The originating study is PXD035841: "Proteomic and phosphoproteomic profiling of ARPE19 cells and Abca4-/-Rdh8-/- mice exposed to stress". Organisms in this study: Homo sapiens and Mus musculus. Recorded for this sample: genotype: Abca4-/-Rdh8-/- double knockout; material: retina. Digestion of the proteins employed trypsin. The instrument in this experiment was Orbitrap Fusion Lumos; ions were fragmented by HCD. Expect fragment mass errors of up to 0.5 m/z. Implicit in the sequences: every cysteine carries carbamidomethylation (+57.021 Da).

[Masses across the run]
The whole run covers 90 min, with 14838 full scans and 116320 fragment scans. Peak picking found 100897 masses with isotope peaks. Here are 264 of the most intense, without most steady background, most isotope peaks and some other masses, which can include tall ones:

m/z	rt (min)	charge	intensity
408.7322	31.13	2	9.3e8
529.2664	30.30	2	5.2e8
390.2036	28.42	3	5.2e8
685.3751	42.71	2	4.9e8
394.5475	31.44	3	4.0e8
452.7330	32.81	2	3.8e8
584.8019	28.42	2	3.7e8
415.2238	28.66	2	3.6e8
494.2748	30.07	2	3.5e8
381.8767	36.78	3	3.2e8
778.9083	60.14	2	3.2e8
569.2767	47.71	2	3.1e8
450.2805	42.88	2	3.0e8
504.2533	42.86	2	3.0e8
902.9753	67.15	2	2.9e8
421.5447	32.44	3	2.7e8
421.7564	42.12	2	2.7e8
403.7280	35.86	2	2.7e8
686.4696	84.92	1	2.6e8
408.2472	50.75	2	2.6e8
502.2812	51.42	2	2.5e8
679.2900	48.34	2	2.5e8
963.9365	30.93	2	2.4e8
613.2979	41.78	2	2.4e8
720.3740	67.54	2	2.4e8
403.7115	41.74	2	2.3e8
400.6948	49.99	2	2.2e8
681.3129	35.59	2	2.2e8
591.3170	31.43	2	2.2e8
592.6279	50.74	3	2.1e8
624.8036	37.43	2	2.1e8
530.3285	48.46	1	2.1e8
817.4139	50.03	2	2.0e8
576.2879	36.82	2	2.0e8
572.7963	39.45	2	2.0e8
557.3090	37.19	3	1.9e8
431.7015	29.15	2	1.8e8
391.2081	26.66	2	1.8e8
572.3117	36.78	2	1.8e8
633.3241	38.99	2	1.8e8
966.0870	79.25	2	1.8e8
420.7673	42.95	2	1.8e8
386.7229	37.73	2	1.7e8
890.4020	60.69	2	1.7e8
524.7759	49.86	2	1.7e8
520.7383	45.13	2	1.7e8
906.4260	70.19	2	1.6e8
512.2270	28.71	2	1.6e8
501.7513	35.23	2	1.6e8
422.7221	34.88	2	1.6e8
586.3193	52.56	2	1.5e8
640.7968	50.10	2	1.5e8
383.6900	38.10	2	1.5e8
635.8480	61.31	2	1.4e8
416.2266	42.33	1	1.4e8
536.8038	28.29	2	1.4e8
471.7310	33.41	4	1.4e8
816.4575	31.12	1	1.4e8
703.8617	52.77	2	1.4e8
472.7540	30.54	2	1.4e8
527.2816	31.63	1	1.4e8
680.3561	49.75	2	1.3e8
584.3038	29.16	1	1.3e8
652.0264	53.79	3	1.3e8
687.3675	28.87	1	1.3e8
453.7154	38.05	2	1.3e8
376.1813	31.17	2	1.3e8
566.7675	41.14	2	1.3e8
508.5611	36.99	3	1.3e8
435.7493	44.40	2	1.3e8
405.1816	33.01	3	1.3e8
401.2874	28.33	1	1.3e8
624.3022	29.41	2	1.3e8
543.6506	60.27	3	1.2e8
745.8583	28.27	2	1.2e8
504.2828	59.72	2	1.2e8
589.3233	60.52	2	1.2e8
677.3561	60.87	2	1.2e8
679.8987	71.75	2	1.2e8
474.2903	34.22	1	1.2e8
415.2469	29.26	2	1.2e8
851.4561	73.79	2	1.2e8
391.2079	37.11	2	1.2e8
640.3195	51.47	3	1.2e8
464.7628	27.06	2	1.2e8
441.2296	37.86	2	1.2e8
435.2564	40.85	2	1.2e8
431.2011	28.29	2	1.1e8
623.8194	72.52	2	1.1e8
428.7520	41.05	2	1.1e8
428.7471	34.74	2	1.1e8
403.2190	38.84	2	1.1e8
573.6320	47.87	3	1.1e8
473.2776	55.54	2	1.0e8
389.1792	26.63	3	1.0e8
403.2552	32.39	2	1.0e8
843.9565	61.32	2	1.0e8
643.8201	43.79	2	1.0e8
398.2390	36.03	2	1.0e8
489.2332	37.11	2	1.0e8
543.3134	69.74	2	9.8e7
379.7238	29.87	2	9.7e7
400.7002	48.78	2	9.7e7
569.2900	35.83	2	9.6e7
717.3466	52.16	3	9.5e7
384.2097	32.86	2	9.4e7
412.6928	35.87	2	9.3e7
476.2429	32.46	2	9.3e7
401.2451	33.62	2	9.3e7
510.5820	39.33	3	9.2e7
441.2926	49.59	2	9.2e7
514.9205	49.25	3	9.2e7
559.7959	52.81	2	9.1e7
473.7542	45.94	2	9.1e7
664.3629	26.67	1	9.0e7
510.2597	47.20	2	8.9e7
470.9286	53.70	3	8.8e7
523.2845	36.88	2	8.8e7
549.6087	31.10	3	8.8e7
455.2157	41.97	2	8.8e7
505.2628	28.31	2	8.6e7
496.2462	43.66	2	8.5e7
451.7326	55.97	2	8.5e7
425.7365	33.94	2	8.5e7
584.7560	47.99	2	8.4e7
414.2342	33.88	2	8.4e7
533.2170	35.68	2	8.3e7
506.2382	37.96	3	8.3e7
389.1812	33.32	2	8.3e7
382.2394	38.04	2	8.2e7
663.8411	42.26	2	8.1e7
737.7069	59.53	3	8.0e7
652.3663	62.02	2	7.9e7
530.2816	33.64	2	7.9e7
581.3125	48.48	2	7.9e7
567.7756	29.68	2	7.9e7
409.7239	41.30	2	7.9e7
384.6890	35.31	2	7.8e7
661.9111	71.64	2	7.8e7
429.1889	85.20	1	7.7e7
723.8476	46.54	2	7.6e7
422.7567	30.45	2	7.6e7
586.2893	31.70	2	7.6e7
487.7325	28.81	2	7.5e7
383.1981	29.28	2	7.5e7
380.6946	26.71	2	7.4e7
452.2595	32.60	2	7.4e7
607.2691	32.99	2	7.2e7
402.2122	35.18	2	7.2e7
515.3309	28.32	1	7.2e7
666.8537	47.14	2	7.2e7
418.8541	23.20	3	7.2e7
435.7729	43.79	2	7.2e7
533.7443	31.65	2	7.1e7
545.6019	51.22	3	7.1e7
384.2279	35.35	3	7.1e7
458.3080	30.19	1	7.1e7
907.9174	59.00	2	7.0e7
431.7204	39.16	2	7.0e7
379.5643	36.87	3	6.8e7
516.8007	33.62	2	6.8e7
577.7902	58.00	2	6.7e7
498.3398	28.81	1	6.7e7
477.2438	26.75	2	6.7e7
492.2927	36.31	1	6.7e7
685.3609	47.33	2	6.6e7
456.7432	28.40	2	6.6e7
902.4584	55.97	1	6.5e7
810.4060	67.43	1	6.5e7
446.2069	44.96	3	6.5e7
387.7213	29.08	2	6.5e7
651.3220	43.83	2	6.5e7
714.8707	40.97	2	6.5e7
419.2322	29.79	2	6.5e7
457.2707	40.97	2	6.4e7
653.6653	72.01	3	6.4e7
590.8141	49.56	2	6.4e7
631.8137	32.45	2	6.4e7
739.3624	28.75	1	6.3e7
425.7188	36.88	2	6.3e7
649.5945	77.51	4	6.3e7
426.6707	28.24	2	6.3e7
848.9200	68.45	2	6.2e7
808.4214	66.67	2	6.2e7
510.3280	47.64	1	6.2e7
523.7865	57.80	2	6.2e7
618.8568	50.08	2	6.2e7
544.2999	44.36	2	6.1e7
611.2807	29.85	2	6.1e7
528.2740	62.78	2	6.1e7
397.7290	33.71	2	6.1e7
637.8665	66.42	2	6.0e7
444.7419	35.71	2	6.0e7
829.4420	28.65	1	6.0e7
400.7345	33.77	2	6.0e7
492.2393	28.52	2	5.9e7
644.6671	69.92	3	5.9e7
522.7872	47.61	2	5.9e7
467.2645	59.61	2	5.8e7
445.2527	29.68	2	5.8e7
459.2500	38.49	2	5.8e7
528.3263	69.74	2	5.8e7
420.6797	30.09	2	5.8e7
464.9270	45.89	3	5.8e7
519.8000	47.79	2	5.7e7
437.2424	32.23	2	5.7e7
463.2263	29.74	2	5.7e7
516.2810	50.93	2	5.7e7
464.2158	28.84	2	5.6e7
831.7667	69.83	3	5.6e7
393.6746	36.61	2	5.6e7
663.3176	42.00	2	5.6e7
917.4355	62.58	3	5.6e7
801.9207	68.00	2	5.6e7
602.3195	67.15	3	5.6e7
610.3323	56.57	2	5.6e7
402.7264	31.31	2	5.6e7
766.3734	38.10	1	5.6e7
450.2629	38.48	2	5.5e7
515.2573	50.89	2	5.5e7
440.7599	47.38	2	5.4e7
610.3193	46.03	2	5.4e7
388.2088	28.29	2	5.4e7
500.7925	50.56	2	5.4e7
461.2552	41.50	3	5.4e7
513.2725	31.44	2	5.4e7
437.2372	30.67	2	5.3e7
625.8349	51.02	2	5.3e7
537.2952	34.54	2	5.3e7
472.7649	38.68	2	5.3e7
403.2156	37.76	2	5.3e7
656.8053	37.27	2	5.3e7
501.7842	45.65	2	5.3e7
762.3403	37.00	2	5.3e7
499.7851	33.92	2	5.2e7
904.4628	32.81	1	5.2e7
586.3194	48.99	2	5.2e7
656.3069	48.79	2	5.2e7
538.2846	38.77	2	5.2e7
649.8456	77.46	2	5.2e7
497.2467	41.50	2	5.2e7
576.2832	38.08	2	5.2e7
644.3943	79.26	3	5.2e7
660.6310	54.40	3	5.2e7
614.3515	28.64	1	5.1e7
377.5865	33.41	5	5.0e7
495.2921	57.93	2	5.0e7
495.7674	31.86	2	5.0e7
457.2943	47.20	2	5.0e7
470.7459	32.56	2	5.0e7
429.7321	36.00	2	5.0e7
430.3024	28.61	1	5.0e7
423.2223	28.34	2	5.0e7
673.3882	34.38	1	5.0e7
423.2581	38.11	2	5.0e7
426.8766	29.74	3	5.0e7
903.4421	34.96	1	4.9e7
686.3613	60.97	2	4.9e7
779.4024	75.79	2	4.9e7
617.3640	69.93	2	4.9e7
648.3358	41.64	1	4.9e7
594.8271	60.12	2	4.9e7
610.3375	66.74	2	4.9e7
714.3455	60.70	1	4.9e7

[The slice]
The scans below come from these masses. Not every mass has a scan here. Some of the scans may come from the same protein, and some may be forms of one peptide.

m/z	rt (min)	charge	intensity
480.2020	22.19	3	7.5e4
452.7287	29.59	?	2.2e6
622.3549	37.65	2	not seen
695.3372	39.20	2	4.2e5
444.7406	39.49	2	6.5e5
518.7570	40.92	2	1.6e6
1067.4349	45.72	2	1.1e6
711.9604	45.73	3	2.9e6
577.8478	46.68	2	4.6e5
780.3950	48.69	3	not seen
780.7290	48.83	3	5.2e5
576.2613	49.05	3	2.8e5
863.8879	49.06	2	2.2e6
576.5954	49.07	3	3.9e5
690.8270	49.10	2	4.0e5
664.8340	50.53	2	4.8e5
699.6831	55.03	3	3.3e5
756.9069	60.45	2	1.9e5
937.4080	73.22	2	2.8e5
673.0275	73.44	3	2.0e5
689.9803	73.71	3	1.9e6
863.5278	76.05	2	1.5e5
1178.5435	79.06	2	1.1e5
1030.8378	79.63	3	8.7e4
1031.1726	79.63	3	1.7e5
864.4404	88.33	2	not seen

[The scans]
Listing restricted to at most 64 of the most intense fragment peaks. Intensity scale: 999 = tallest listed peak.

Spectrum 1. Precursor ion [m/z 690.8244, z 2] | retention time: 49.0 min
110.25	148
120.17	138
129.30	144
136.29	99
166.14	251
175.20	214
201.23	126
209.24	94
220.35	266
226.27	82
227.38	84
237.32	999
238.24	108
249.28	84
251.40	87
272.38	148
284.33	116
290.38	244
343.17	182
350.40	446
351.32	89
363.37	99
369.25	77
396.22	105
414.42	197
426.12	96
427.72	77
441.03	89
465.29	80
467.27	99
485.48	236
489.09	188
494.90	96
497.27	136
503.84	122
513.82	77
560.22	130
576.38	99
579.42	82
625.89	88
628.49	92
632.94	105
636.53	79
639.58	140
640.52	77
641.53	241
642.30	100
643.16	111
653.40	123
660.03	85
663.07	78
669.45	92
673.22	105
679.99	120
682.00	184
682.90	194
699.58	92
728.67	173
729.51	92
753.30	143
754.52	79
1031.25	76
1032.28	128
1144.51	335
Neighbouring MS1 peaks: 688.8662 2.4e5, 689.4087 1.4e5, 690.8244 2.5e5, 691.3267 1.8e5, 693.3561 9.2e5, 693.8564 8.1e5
What it could be: {"VHLFMAGGYDDR": 0.99}
Source protein: Alpha-1,3/1,6-mannosyltransferase ALG2 (Alg2, Q9DBE8)
Fragment ions: 110.25 immonium H, 120.17 immonium F, 136.29 immonium Y, 175.20 y1, 209.24 a2, 237.32 b2, 290.38 y2, 350.40 b3, 351.32 b3 isotope, 497.27 b4, 628.49 b5, 641.53 y11(2+), 682.00 prec-H2O(2+), 699.58 b6, 753.30 y7, 1031.25 y9, 1144.51 y10

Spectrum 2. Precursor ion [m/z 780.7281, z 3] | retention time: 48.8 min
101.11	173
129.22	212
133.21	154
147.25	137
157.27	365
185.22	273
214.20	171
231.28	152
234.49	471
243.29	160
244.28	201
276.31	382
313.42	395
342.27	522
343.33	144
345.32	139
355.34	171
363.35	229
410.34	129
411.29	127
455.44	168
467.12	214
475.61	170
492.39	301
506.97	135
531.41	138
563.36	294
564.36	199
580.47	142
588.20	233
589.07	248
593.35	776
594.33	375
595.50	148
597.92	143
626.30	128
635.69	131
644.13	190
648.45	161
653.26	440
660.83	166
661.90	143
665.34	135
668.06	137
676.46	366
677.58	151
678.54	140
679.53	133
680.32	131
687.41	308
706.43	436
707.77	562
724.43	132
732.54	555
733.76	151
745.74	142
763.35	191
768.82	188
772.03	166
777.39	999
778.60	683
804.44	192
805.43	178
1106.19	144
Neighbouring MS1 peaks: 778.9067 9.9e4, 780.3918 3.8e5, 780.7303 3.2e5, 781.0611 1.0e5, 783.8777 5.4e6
What it could be: {"LAQIHIQQQDQCVAITEESK as its M+1 isotope": 0.85}
Source protein: Dynactin subunit 3 (Dctn3, Q9Z0Y1)
Fragment ions: 129.22 y1-H2O, 147.25 y1, 157.27 a2, 185.22 b2, 234.49 y2, 313.42 b3, 363.35 y3, 467.12 b8(2+), 492.39 y4, 563.36 b5, 593.35 y5, 594.33 y5 isotope, 648.45 a6, 676.46 b6, 677.58 b6 isotope, 706.43 y6, 732.54 b12(2+), 768.82 y13(2+), 777.39 y7, 804.44 b7

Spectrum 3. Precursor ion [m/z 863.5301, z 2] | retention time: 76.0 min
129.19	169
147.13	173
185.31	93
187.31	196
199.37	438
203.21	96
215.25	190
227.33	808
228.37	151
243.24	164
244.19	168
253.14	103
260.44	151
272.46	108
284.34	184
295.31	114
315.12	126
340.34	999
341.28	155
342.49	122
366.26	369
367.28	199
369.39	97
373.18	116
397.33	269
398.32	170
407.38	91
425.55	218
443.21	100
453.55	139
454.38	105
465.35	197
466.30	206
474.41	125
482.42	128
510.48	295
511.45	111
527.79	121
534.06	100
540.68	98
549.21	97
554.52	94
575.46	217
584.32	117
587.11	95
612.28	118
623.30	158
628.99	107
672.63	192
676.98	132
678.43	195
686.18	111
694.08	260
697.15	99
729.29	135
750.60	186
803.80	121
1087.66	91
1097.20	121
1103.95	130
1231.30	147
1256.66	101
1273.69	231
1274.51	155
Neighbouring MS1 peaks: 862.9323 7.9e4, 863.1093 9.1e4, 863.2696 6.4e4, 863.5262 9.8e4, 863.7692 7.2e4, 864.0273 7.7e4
What it could be: {"ILLLGLDNAGK[Carbamyl]TTLLK": 0.90}
Source protein: ADP-ribosylation factor-like protein 3 (Arl3, Q9WUL7)
Fragment ions: 129.19 y1-H2O, 147.13 y1, 199.37 a2, 227.33 b2, 243.24 y2-NH3, 260.44 y2, 340.34 b3, 373.18 y3, 425.55 a4, 453.55 b4, 474.41 y4, 482.42 a5, 510.48 b5, 511.45 b5 isotope, 575.46 y5, 694.08 y13(2+), 750.60 y14(2+), 803.80 y7, 1273.69 y12, 1274.51 y12 isotope

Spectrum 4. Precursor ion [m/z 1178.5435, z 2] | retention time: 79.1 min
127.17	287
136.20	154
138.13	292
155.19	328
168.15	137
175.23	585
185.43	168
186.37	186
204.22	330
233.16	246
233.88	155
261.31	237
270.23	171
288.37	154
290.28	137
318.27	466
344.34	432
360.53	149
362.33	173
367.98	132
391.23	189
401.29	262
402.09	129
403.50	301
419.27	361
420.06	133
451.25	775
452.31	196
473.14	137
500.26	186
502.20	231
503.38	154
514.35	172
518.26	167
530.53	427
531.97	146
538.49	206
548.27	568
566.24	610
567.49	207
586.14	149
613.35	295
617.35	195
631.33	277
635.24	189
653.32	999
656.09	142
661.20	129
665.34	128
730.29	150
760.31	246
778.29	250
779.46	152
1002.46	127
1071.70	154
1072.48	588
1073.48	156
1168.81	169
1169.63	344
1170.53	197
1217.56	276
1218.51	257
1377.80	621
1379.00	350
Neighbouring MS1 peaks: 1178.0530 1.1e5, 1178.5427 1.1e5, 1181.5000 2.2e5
What it could be: {"VLGPYTFSICDTSN[Deamidated]FSDYIR": 0.85}
Source protein: Ubiquitin-like modifier-activating enzyme 1 (Uba1, Q02053)
Fragment ions: 136.20 immonium Y, 175.23 y1, 270.23 b3 or y2-H2O, 451.25 y3, 452.31 y3 isotope, 502.20 a5, 548.27 y4-H2O, 566.24 y4, 613.35 b6-H2O, 631.33 b6, 635.24 y5-H2O, 653.32 y5, 760.31 b7-H2O, 778.29 b7, 779.46 b7 isotope, 1002.46 y8, 1072.48 y18(2+), 1169.63 prec-H2O(2+), 1218.51 y10

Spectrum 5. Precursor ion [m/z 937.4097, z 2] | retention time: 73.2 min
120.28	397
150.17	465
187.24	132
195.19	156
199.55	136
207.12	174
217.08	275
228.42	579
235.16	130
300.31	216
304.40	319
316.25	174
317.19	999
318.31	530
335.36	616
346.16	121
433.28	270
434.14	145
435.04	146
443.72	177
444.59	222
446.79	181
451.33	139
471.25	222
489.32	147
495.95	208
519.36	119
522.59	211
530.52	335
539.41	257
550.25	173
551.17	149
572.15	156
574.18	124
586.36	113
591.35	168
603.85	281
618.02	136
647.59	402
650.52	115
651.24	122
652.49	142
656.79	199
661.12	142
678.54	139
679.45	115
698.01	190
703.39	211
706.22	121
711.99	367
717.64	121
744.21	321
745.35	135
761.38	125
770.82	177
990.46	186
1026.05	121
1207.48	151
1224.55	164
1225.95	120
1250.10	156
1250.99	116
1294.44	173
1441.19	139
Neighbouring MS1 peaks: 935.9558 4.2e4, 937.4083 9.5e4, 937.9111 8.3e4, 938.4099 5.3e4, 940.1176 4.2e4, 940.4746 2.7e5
What it could be: {"HGFETGDFVSFSEVQGM": 0.99}
Source protein: Ubiquitin-like modifier-activating enzyme 1 (Uba1, Q02053)
Fragment ions: 120.28 immonium F, 150.17 y1, 195.19 b2, 207.12 y2, 317.19 y3-H2O, 335.36 y3, 471.25 b4, 495.95 b9(2+), 539.41 b10(2+), 572.15 b5, 650.52 y6, 744.21 b7, 745.35 b7 isotope, 990.46 b9, 1224.55 b11

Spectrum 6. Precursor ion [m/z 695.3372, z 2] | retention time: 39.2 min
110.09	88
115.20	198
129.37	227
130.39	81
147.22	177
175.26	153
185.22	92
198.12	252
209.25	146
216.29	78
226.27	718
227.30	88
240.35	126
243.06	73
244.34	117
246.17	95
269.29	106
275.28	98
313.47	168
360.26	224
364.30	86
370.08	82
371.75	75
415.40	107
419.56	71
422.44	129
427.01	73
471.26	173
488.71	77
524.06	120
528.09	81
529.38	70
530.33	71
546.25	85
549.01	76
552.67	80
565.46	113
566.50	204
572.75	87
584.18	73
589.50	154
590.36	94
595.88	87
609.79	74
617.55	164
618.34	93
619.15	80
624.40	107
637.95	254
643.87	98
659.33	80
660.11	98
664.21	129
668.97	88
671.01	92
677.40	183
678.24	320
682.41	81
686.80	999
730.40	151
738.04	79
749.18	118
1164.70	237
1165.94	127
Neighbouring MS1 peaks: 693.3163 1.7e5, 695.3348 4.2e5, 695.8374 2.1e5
What it could be: {"PQSSEMLEQNVK": 0.99}
Source protein: NADH dehydrogenase (Ubiquinone) flavoprotein 3 (Ndufv3, Q91WP8)
Fragment ions: 129.37 y1-H2O, 147.22 y1, 198.12 a2, 209.25 b2-NH3, 226.27 b2, 246.17 y2, 313.47 b3, 360.26 y3, 529.38 b5, 530.33 y9-H2O(2+), 617.55 y5, 686.80 prec-H2O(2+), 730.40 y6, 1164.70 y10

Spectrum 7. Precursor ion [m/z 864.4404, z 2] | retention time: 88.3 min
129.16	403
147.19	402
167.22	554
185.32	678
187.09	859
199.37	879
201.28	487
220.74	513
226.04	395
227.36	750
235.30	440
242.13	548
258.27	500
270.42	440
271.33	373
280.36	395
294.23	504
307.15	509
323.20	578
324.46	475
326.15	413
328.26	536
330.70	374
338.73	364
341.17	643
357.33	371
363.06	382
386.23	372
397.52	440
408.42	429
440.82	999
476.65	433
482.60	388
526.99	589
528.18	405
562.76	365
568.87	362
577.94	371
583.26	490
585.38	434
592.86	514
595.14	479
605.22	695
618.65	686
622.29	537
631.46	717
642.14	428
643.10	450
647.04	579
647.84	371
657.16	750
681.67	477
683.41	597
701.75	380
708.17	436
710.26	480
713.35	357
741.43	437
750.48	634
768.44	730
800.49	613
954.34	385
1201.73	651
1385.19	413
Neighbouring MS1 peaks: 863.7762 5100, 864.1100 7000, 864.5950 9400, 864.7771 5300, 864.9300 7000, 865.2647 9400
What it could be: unassigned

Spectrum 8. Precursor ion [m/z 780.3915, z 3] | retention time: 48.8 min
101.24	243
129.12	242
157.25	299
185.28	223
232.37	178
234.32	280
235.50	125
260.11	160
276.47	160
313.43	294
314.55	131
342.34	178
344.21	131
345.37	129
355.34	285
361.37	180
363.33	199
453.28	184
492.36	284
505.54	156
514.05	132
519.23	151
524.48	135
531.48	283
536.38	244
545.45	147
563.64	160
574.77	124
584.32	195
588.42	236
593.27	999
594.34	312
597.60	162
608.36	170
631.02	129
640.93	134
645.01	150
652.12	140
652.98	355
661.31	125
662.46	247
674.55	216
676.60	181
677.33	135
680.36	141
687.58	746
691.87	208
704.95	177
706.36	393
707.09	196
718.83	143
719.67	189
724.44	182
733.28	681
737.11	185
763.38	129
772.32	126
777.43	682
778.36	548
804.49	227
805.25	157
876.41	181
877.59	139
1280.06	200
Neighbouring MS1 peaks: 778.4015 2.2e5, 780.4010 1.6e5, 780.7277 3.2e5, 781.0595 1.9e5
What it could be: {"LAQIHIQQQDQCVAITEESK": 0.99}
Source protein: Dynactin subunit 3 (Dctn3, Q9Z0Y1)
Fragment ions: 157.25 a2 or b3(2+), 185.28 b2, 234.32 y2, 313.43 b3, 363.33 y3, 492.36 y4, 545.45 b5-H2O, 563.64 b5, 588.42 b10(2+), 593.27 y5, 594.34 y5 isotope, 676.60 b6, 706.36 y6, 777.43 y7, 804.49 b7, 876.41 y8

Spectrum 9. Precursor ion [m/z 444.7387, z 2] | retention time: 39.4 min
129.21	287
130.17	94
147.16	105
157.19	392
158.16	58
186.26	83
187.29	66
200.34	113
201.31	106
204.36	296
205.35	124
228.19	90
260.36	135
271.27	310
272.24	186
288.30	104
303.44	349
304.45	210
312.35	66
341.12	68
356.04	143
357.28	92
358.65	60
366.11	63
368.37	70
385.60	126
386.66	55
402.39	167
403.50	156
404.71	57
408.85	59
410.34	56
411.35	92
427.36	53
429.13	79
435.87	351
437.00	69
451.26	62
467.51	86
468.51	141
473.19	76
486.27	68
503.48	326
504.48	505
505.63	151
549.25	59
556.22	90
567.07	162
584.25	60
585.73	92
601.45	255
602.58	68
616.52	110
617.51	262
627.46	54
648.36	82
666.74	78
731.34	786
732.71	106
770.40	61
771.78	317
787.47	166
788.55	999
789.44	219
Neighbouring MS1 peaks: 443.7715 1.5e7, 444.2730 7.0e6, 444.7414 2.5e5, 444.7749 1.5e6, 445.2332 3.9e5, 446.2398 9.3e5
What it could be: {"RDMTIPR": 0.85, "TWQANLR": 0.10}
Another sequence also explains some of the peaks.
Source protein: SH3 and PX domain-containing protein 2B (Sh3pxd2b, A2AAY5)
Fragment ions for the leading candidate: 129.21 a1, 157.19 y1-H2O, 368.37 y3-NH3, 385.60 y3, 435.87 prec-H2O(2+), 468.51 y4-H2O, 504.48 b4, 505.63 b4 isotope, 617.51 y5 or b5, 732.71 y6

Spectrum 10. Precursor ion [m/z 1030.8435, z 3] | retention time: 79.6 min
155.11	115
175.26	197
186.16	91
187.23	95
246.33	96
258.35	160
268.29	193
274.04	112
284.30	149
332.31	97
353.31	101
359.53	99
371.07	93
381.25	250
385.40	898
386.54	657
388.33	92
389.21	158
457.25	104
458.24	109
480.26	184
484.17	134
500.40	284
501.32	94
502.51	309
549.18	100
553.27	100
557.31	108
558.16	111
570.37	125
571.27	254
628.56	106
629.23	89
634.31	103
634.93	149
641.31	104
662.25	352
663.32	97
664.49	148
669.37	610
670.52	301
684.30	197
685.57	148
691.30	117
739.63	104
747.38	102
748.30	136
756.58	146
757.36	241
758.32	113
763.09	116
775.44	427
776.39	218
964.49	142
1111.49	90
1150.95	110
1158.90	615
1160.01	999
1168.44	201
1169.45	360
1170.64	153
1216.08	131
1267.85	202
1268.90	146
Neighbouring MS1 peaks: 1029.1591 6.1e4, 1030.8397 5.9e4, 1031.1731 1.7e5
What it could be: {"DSEGLCIPCQPGEPGLLVGQINQQDPLR": 0.99}
Source protein: Long-chain fatty acid transport protein 1 (Slc27a1, Q60714)
Fragment ions: 175.26 y1, 332.31 b3, 385.40 y3, 389.21 b4, 500.40 y4, 501.32 y4 isotope, 502.51 b5, 628.56 y5, 634.31 a6 or y11(2+), 662.25 b6, 663.32 b6 isotope, 756.58 y6, 757.36 b7-H2O, 758.32 b7-H2O isotope, 775.44 b7, 1111.49 b21(2+) or y9, 1158.90 y21(2+), 1267.85 y11, 1268.90 y11 isotope

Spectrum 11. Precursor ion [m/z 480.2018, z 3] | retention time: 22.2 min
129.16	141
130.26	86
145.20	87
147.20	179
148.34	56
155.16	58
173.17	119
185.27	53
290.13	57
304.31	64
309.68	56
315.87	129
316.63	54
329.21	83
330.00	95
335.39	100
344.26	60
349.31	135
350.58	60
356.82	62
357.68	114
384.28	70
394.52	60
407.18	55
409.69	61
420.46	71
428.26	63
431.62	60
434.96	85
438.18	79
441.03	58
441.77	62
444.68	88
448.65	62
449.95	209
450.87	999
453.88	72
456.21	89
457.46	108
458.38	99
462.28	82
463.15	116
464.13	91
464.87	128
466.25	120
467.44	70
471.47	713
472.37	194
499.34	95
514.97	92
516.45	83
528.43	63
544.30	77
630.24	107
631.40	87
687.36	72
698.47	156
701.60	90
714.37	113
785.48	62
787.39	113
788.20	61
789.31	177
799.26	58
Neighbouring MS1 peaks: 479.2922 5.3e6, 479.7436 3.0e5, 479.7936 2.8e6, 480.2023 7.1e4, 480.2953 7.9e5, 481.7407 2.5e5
What it could be: no confident match

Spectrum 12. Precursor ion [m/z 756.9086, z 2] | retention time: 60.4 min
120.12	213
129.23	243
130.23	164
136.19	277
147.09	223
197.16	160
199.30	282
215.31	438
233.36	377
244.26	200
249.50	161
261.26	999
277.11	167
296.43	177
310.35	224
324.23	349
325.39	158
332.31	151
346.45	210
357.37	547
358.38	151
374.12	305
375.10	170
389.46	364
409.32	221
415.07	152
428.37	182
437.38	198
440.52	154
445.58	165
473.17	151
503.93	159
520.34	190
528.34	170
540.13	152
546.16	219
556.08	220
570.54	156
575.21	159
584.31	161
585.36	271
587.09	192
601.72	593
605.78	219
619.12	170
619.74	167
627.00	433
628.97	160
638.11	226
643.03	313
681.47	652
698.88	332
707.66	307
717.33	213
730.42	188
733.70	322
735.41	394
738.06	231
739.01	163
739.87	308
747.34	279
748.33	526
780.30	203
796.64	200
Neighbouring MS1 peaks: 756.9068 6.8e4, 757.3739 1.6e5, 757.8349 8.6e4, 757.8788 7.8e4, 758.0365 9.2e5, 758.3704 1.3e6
What it could be: {"MEIATK[Carbamyl]DPLNPIK": 0.90}
Source protein: Inorganic pyrophosphatase (Ppa1, Q9D819)
Fragment ions: 129.23 y1-H2O, 147.09 y1, 233.36 a2, 261.26 b2, 357.37 y3, 358.38 y3 isotope, 374.12 b3, 528.34 b5-H2O, 546.16 b5, 584.31 y5, 627.00 y11(2+), 681.47 y6, 717.33 b6, 748.33 prec-H2O(2+), 796.64 y7

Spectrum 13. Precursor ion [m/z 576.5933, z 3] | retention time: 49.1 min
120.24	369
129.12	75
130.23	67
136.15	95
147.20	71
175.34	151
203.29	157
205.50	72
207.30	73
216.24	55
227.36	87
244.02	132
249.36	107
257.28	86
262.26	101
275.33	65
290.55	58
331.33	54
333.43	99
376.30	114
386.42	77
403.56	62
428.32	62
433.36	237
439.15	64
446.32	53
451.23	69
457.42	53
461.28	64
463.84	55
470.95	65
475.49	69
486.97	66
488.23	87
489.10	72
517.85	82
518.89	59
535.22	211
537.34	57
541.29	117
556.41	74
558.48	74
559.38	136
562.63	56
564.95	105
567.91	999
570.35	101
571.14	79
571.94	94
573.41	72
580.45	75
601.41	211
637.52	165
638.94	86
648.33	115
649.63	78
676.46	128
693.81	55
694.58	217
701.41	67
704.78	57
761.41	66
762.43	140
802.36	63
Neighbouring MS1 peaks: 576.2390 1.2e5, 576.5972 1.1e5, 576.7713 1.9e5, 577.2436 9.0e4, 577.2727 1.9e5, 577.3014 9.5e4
What it could be: {"FGGNPGGFGNQGGFGNSR as its M+1 isotope": 0.70, "FGGN[Deamidated]PGGFGNQGGFGNSR": 0.10, "FGGNPGGFGN[Deamidated]QGGFGNSR": 0.05}
Source protein: TAR DNA-binding protein 43 (Tardbp, Q921F2)
Fragment ions for the leading candidate: 120.24 immonium F, 175.34 y1, 262.26 y2 or b3, 376.30 y3 or b4, 433.36 y4, 559.38 a7, 580.45 y5, 637.52 y6, 638.94 b14-H2O(2+), 694.58 y7

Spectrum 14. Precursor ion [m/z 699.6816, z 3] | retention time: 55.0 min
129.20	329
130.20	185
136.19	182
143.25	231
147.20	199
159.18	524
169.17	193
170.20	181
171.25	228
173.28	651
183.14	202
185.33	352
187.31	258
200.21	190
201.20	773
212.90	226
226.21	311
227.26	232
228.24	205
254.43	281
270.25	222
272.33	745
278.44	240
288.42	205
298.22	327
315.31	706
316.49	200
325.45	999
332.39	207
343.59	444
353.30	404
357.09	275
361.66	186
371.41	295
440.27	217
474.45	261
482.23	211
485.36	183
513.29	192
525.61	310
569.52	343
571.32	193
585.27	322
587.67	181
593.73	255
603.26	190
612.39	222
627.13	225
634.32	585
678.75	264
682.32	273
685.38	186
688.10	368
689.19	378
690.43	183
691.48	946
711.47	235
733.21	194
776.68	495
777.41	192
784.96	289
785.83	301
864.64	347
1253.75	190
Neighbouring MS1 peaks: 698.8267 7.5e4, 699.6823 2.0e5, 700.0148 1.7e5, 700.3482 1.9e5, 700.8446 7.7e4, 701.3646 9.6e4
What it could be: {"EAAVSASDILQESAIHCPAK": 0.90}
Source protein: Protein CUSTOS (Custos, Q3UY34)
Fragment ions: 129.20 y1-H2O, 147.20 y1, 173.28 a2, 183.14 b2-H2O, 200.21 y2-H2O, 201.20 b2, 272.33 b3, 315.31 y3, 353.30 b4-H2O, 371.41 b4, 440.27 b5-H2O, 612.39 y5, 784.96 y14(2+), 1253.75 y11

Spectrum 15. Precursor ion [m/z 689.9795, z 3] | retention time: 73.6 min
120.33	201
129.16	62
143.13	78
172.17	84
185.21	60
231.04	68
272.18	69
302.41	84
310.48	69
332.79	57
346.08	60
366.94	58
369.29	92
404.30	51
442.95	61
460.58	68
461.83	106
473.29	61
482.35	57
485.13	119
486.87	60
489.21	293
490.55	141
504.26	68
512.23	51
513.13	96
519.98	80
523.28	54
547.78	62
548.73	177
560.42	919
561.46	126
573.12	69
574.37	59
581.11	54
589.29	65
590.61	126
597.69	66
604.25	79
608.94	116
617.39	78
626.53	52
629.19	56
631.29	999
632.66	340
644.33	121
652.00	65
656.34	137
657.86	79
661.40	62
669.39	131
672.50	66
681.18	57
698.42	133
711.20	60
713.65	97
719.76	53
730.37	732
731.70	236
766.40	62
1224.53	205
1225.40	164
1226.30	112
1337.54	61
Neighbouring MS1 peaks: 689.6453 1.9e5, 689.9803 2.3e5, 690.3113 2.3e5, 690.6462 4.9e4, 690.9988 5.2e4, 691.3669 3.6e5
What it could be: {"DDDSNFHMDFIVAASNLR as its M+1 isotope": 0.85}
Source protein: Ubiquitin-like modifier-activating enzyme 1 (Uba1, Q02053) (or a close relative)
Fragment ions: 231.04 b2, 346.08 b3, 486.87 y9-H2O(2+), 489.21 y4, 560.42 y5, 561.46 y5 isotope, 631.29 y6, 669.39 b11(2+), 730.37 y7, 1224.53 b10, 1225.40 b10 isotope, 1337.54 b11

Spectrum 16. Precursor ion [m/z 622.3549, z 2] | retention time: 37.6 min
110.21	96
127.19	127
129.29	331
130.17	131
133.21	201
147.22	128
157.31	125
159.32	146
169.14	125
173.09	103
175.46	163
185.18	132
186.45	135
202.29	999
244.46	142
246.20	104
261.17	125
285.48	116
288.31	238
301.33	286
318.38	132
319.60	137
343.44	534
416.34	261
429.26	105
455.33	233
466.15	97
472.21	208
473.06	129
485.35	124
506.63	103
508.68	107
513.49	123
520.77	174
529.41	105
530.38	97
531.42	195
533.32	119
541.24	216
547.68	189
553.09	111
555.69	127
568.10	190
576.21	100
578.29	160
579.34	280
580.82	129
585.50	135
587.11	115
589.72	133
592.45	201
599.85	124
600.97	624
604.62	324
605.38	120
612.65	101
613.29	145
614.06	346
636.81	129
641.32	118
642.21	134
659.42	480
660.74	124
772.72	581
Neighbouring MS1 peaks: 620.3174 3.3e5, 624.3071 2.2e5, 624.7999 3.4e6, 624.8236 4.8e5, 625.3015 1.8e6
What it could be: {"SNVK[Carbamyl]IQSTPVK": 0.90}
Source protein: Ras-related protein Rab-1A (Rab1a, P62821)
Fragment ions: 129.29 y1-H2O, 147.22 y1, 185.18 b2-NH3, 202.29 b2, 246.20 y2, 301.33 b3, 343.44 y3, 455.33 b4-NH3, 531.42 y5, 585.50 b5, 659.42 y6, 772.72 y7

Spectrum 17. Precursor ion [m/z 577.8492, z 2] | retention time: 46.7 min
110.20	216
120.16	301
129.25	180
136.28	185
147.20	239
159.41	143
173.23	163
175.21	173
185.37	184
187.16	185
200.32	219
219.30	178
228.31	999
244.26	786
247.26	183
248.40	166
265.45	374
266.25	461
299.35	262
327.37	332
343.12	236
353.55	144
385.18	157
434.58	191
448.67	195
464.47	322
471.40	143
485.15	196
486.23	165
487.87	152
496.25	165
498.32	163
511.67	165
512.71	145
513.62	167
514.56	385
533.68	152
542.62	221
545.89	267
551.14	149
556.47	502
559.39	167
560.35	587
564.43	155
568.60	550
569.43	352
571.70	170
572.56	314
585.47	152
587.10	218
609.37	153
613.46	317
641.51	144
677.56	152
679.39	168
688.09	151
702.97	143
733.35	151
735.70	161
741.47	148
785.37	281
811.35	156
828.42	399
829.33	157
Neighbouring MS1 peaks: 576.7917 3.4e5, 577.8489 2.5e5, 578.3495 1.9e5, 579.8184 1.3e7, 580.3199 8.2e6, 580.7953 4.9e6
What it could be: {"GGIVSQVK[Carbamyl]VPK": 0.90}
Source protein: Ubiquitin-like modifier-activating enzyme 1 (Uba1, Q02053)
Fragment ions: 129.25 y1-H2O, 147.20 y1, 200.32 a3, 228.31 b3, 244.26 y2, 299.35 a4, 327.37 b4, 343.12 y3, 464.47 y8(2+), 514.56 y4, 568.60 prec-H2O(2+), 613.46 y5, 641.51 b7, 741.47 y6, 828.42 y7, 829.33 y7 isotope

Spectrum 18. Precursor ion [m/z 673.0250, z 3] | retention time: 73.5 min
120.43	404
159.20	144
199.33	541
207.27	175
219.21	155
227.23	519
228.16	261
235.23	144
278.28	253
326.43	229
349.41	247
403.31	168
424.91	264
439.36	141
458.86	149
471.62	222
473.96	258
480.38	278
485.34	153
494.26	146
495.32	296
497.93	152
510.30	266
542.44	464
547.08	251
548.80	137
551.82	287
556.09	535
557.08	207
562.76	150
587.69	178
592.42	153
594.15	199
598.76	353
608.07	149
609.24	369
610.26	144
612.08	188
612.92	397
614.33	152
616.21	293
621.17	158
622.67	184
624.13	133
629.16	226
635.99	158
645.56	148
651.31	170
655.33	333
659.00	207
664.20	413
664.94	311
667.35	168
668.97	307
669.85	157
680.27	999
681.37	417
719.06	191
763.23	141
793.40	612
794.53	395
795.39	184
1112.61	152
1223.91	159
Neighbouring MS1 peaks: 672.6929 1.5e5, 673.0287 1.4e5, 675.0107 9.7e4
What it could be: {"LLVEHQGVSFLLAEMAMK as its M+1 isotope": 0.70, "LLVEHQ[Deamidated]GVSFLLAEMAMK": 0.20}
The extra dalton could be deamidation or an isotope peak.
Source protein: Medium-chain specific acyl-CoA dehydrogenase, mitochondrial (Acadm, P45952)
Fragment ions for the leading candidate: 120.43 immonium F, 199.33 a2, 227.23 b2, 278.28 y2, 326.43 b3, 349.41 y3, 480.38 y4, 556.09 b10(2+), 592.42 b5, 609.24 y5, 610.26 y5 isotope, 668.97 b12(2+), 680.27 y6, 681.37 y6 isotope, 793.40 y7, 794.53 y7 isotope

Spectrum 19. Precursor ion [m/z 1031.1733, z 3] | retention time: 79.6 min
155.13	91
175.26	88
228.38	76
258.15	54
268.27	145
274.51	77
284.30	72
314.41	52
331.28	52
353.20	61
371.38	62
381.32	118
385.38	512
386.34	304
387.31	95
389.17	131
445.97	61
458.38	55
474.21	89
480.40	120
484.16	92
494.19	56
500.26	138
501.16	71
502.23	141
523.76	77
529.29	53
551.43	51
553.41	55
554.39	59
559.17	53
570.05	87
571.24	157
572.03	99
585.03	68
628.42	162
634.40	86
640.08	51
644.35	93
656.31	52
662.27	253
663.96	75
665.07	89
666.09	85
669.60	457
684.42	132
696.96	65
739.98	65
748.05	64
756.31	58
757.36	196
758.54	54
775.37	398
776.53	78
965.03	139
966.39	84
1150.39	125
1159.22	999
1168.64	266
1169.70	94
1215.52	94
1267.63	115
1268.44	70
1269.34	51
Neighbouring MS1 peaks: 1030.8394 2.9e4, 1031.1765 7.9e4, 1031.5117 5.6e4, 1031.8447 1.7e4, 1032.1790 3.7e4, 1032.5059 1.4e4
What it could be: {"DSEGLCIPCQPGEPGLLVGQINQQDPLR as its M+1 isotope": 0.75, "DSEGLCIPCQ[Deamidated]PGEPGLLVGQINQQDPLR": 0.05}
The extra dalton could be deamidation or an isotope peak.
Source protein: Long-chain fatty acid transport protein 1 (Slc27a1, Q60714)
Fragment ions for the leading candidate: 175.26 y1, 385.38 y3, 389.17 b4, 474.21 a5, 484.16 b5-H2O, 500.26 y4, 502.23 b5, 585.03 y10(2+), 628.42 y5, 634.40 y11(2+), 644.35 b6-H2O, 662.27 b6, 756.31 y6, 757.36 b7-H2O, 758.54 b7-H2O isotope, 775.37 b7, 776.53 b7 isotope, 966.39 y18(2+), 1168.64 y10, 1169.70 y10 isotope, 1215.52 y22(2+), 1267.63 y11, 1268.44 y11 isotope

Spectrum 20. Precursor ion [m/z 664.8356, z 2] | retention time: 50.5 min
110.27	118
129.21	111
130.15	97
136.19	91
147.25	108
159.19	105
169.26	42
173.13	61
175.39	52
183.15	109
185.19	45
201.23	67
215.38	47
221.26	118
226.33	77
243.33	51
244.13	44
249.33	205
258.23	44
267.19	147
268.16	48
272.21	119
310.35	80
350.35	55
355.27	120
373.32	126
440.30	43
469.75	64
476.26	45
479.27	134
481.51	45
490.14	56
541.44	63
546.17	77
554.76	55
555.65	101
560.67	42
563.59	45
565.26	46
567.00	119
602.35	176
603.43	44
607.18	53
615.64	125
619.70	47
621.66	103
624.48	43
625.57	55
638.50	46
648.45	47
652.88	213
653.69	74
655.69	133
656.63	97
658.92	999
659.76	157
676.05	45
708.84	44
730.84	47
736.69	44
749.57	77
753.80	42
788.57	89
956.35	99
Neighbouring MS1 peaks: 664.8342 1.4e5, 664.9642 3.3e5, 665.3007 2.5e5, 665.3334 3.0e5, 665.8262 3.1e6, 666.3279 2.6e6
What it could be: {"EAATPAWGLEQR": 0.99}
Source protein: Protein CUSTOS (Custos, Q3UY34)
Fragment ions: 159.19 immonium W, 173.13 a2, 183.15 b2-H2O, 201.23 b2, 272.21 b3, 355.27 b4-H2O, 373.32 b4, 541.44 b6, 602.35 y5, 603.43 y5 isotope, 655.69 prec-H2O(2+), 788.57 y6, 956.35 y8

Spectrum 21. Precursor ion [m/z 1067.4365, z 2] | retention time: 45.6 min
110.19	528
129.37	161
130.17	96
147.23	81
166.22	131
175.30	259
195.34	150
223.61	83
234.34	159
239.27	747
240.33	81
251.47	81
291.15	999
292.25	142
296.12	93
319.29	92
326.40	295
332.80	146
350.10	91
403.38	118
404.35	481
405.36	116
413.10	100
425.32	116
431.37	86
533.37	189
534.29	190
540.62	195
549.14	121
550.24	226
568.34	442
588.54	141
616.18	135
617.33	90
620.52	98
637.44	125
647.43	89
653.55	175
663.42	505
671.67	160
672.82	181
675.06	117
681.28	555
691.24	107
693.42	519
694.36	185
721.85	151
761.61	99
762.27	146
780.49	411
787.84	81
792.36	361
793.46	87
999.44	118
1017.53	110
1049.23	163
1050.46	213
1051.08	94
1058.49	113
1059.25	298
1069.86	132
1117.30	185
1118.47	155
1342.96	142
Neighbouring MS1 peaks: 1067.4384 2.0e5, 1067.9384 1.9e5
What it could be: {"HTGCCGDNDPIDVCEIGSK": 0.99}
Source protein: Inorganic pyrophosphatase (Ppa1, Q9D819)
Fragment ions: 147.23 y1, 234.34 y2, 239.27 b2, 291.15 y3, 296.12 b3, 404.35 y4, 405.36 y4 isotope, 533.37 y5, 616.18 b5, 693.42 y6, 694.36 y6 isotope, 792.36 y7, 793.46 y7 isotope, 1017.53 b9, 1058.49 prec-H2O(2+)

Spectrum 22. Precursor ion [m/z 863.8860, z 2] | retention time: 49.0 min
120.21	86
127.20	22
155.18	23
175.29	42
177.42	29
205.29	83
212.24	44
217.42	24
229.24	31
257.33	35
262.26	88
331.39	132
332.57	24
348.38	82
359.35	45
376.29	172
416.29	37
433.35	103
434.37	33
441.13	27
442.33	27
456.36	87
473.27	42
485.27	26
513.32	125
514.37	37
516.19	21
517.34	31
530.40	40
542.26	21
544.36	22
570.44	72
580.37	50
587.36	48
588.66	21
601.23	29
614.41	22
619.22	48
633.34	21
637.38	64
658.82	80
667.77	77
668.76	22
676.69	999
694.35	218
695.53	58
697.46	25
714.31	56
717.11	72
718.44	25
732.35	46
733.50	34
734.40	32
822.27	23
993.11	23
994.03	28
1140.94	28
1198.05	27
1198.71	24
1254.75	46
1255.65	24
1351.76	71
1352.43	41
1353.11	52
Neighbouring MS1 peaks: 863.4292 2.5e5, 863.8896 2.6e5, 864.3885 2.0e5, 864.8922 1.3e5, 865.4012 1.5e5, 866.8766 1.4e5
What it could be: {"FGGNPGGFGNQGGFGNSR": 0.99}
Source protein: TAR DNA-binding protein 43 (Tardbp, Q921F2)
Fragment ions: 175.29 y1, 205.29 b2, 262.26 b3 or y2, 348.38 a4, 376.29 b4 or y3, 416.29 y4-NH3, 433.35 y4, 434.37 y4 isotope, 456.36 b5-NH3, 473.27 b5, 513.32 b6-NH3, 514.37 b6-NH3 isotope, 530.40 b6, 570.44 b7-NH3, 580.37 y5, 587.36 b7, 637.38 y6, 676.69 y14(2+), 694.35 y7, 695.53 y7 isotope, 734.40 b8, 1254.75 y13, 1255.65 y13 isotope

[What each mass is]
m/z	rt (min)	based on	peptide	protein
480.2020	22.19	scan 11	unknown	-
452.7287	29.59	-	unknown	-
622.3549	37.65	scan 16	SNVK[Carbamyl]IQSTPVK	Rab1a
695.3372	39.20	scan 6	PQSSEMLEQNVK	Ndufv3
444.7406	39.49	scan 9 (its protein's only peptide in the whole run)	RDMTIPR	Sh3pxd2b (rests on one peptide)
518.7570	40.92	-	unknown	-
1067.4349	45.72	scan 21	HTGCCGDNDPIDVCEIGSK	Ppa1
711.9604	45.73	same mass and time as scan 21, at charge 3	HTGCCGDNDPIDVCEIGSK	Ppa1
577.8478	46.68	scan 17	GGIVSQVK[Carbamyl]VPK	Uba1
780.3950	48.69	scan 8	LAQIHIQQQDQCVAITEESK	Dctn3
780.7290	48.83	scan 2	LAQIHIQQQDQCVAITEESK as its M+1 isotope	Dctn3
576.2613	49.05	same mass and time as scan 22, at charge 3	FGGNPGGFGNQGGFGNSR	Tardbp
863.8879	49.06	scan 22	FGGNPGGFGNQGGFGNSR	Tardbp
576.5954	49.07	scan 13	FGGNPGGFGNQGGFGNSR as its M+1 isotope (modification uncertain)	Tardbp
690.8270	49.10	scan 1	VHLFMAGGYDDR	Alg2
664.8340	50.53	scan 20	EAATPAWGLEQR	Custos
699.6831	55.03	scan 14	EAAVSASDILQESAIHCPAK	Custos
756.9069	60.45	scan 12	MEIATK[Carbamyl]DPLNPIK	Ppa1
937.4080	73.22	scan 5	HGFETGDFVSFSEVQGM	Uba1
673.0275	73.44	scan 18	LLVEHQGVSFLLAEMAMK as its M+1 isotope (uncertain)	Acadm
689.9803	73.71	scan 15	DDDSNFHMDFIVAASNLR as its M+1 isotope	Uba1 (or a close relative)
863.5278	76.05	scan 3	ILLLGLDNAGK[Carbamyl]TTLLK	Arl3
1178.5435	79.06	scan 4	VLGPYTFSICDTSN[Deamidated]FSDYIR	Uba1
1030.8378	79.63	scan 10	DSEGLCIPCQPGEPGLLVGQINQQDPLR	Slc27a1
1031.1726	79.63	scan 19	DSEGLCIPCQPGEPGLLVGQINQQDPLR as its M+1 isotope (uncertain)	Slc27a1
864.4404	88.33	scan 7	unknown	-

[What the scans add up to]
- Scans 4, 5, 15 and 17: 4 peptides of Ubiquitin-like modifier-activating enzyme 1 (Uba1, Q02053). These scans cover residues 240-256, 269-299 and 852-869 of its 1058 residues. 1 of the peptides could also come from a close relative.
- Scans 12 and 21: 2 peptides of Inorganic pyrophosphatase (Ppa1, Q9D819). These scans cover residues 58-70 and 110-128 of its 289 residues.
- Scans 14 and 20: 2 peptides of Protein CUSTOS (Custos, Q3UY34). These scans cover residues 29-40 and 164-183 of its 256 residues.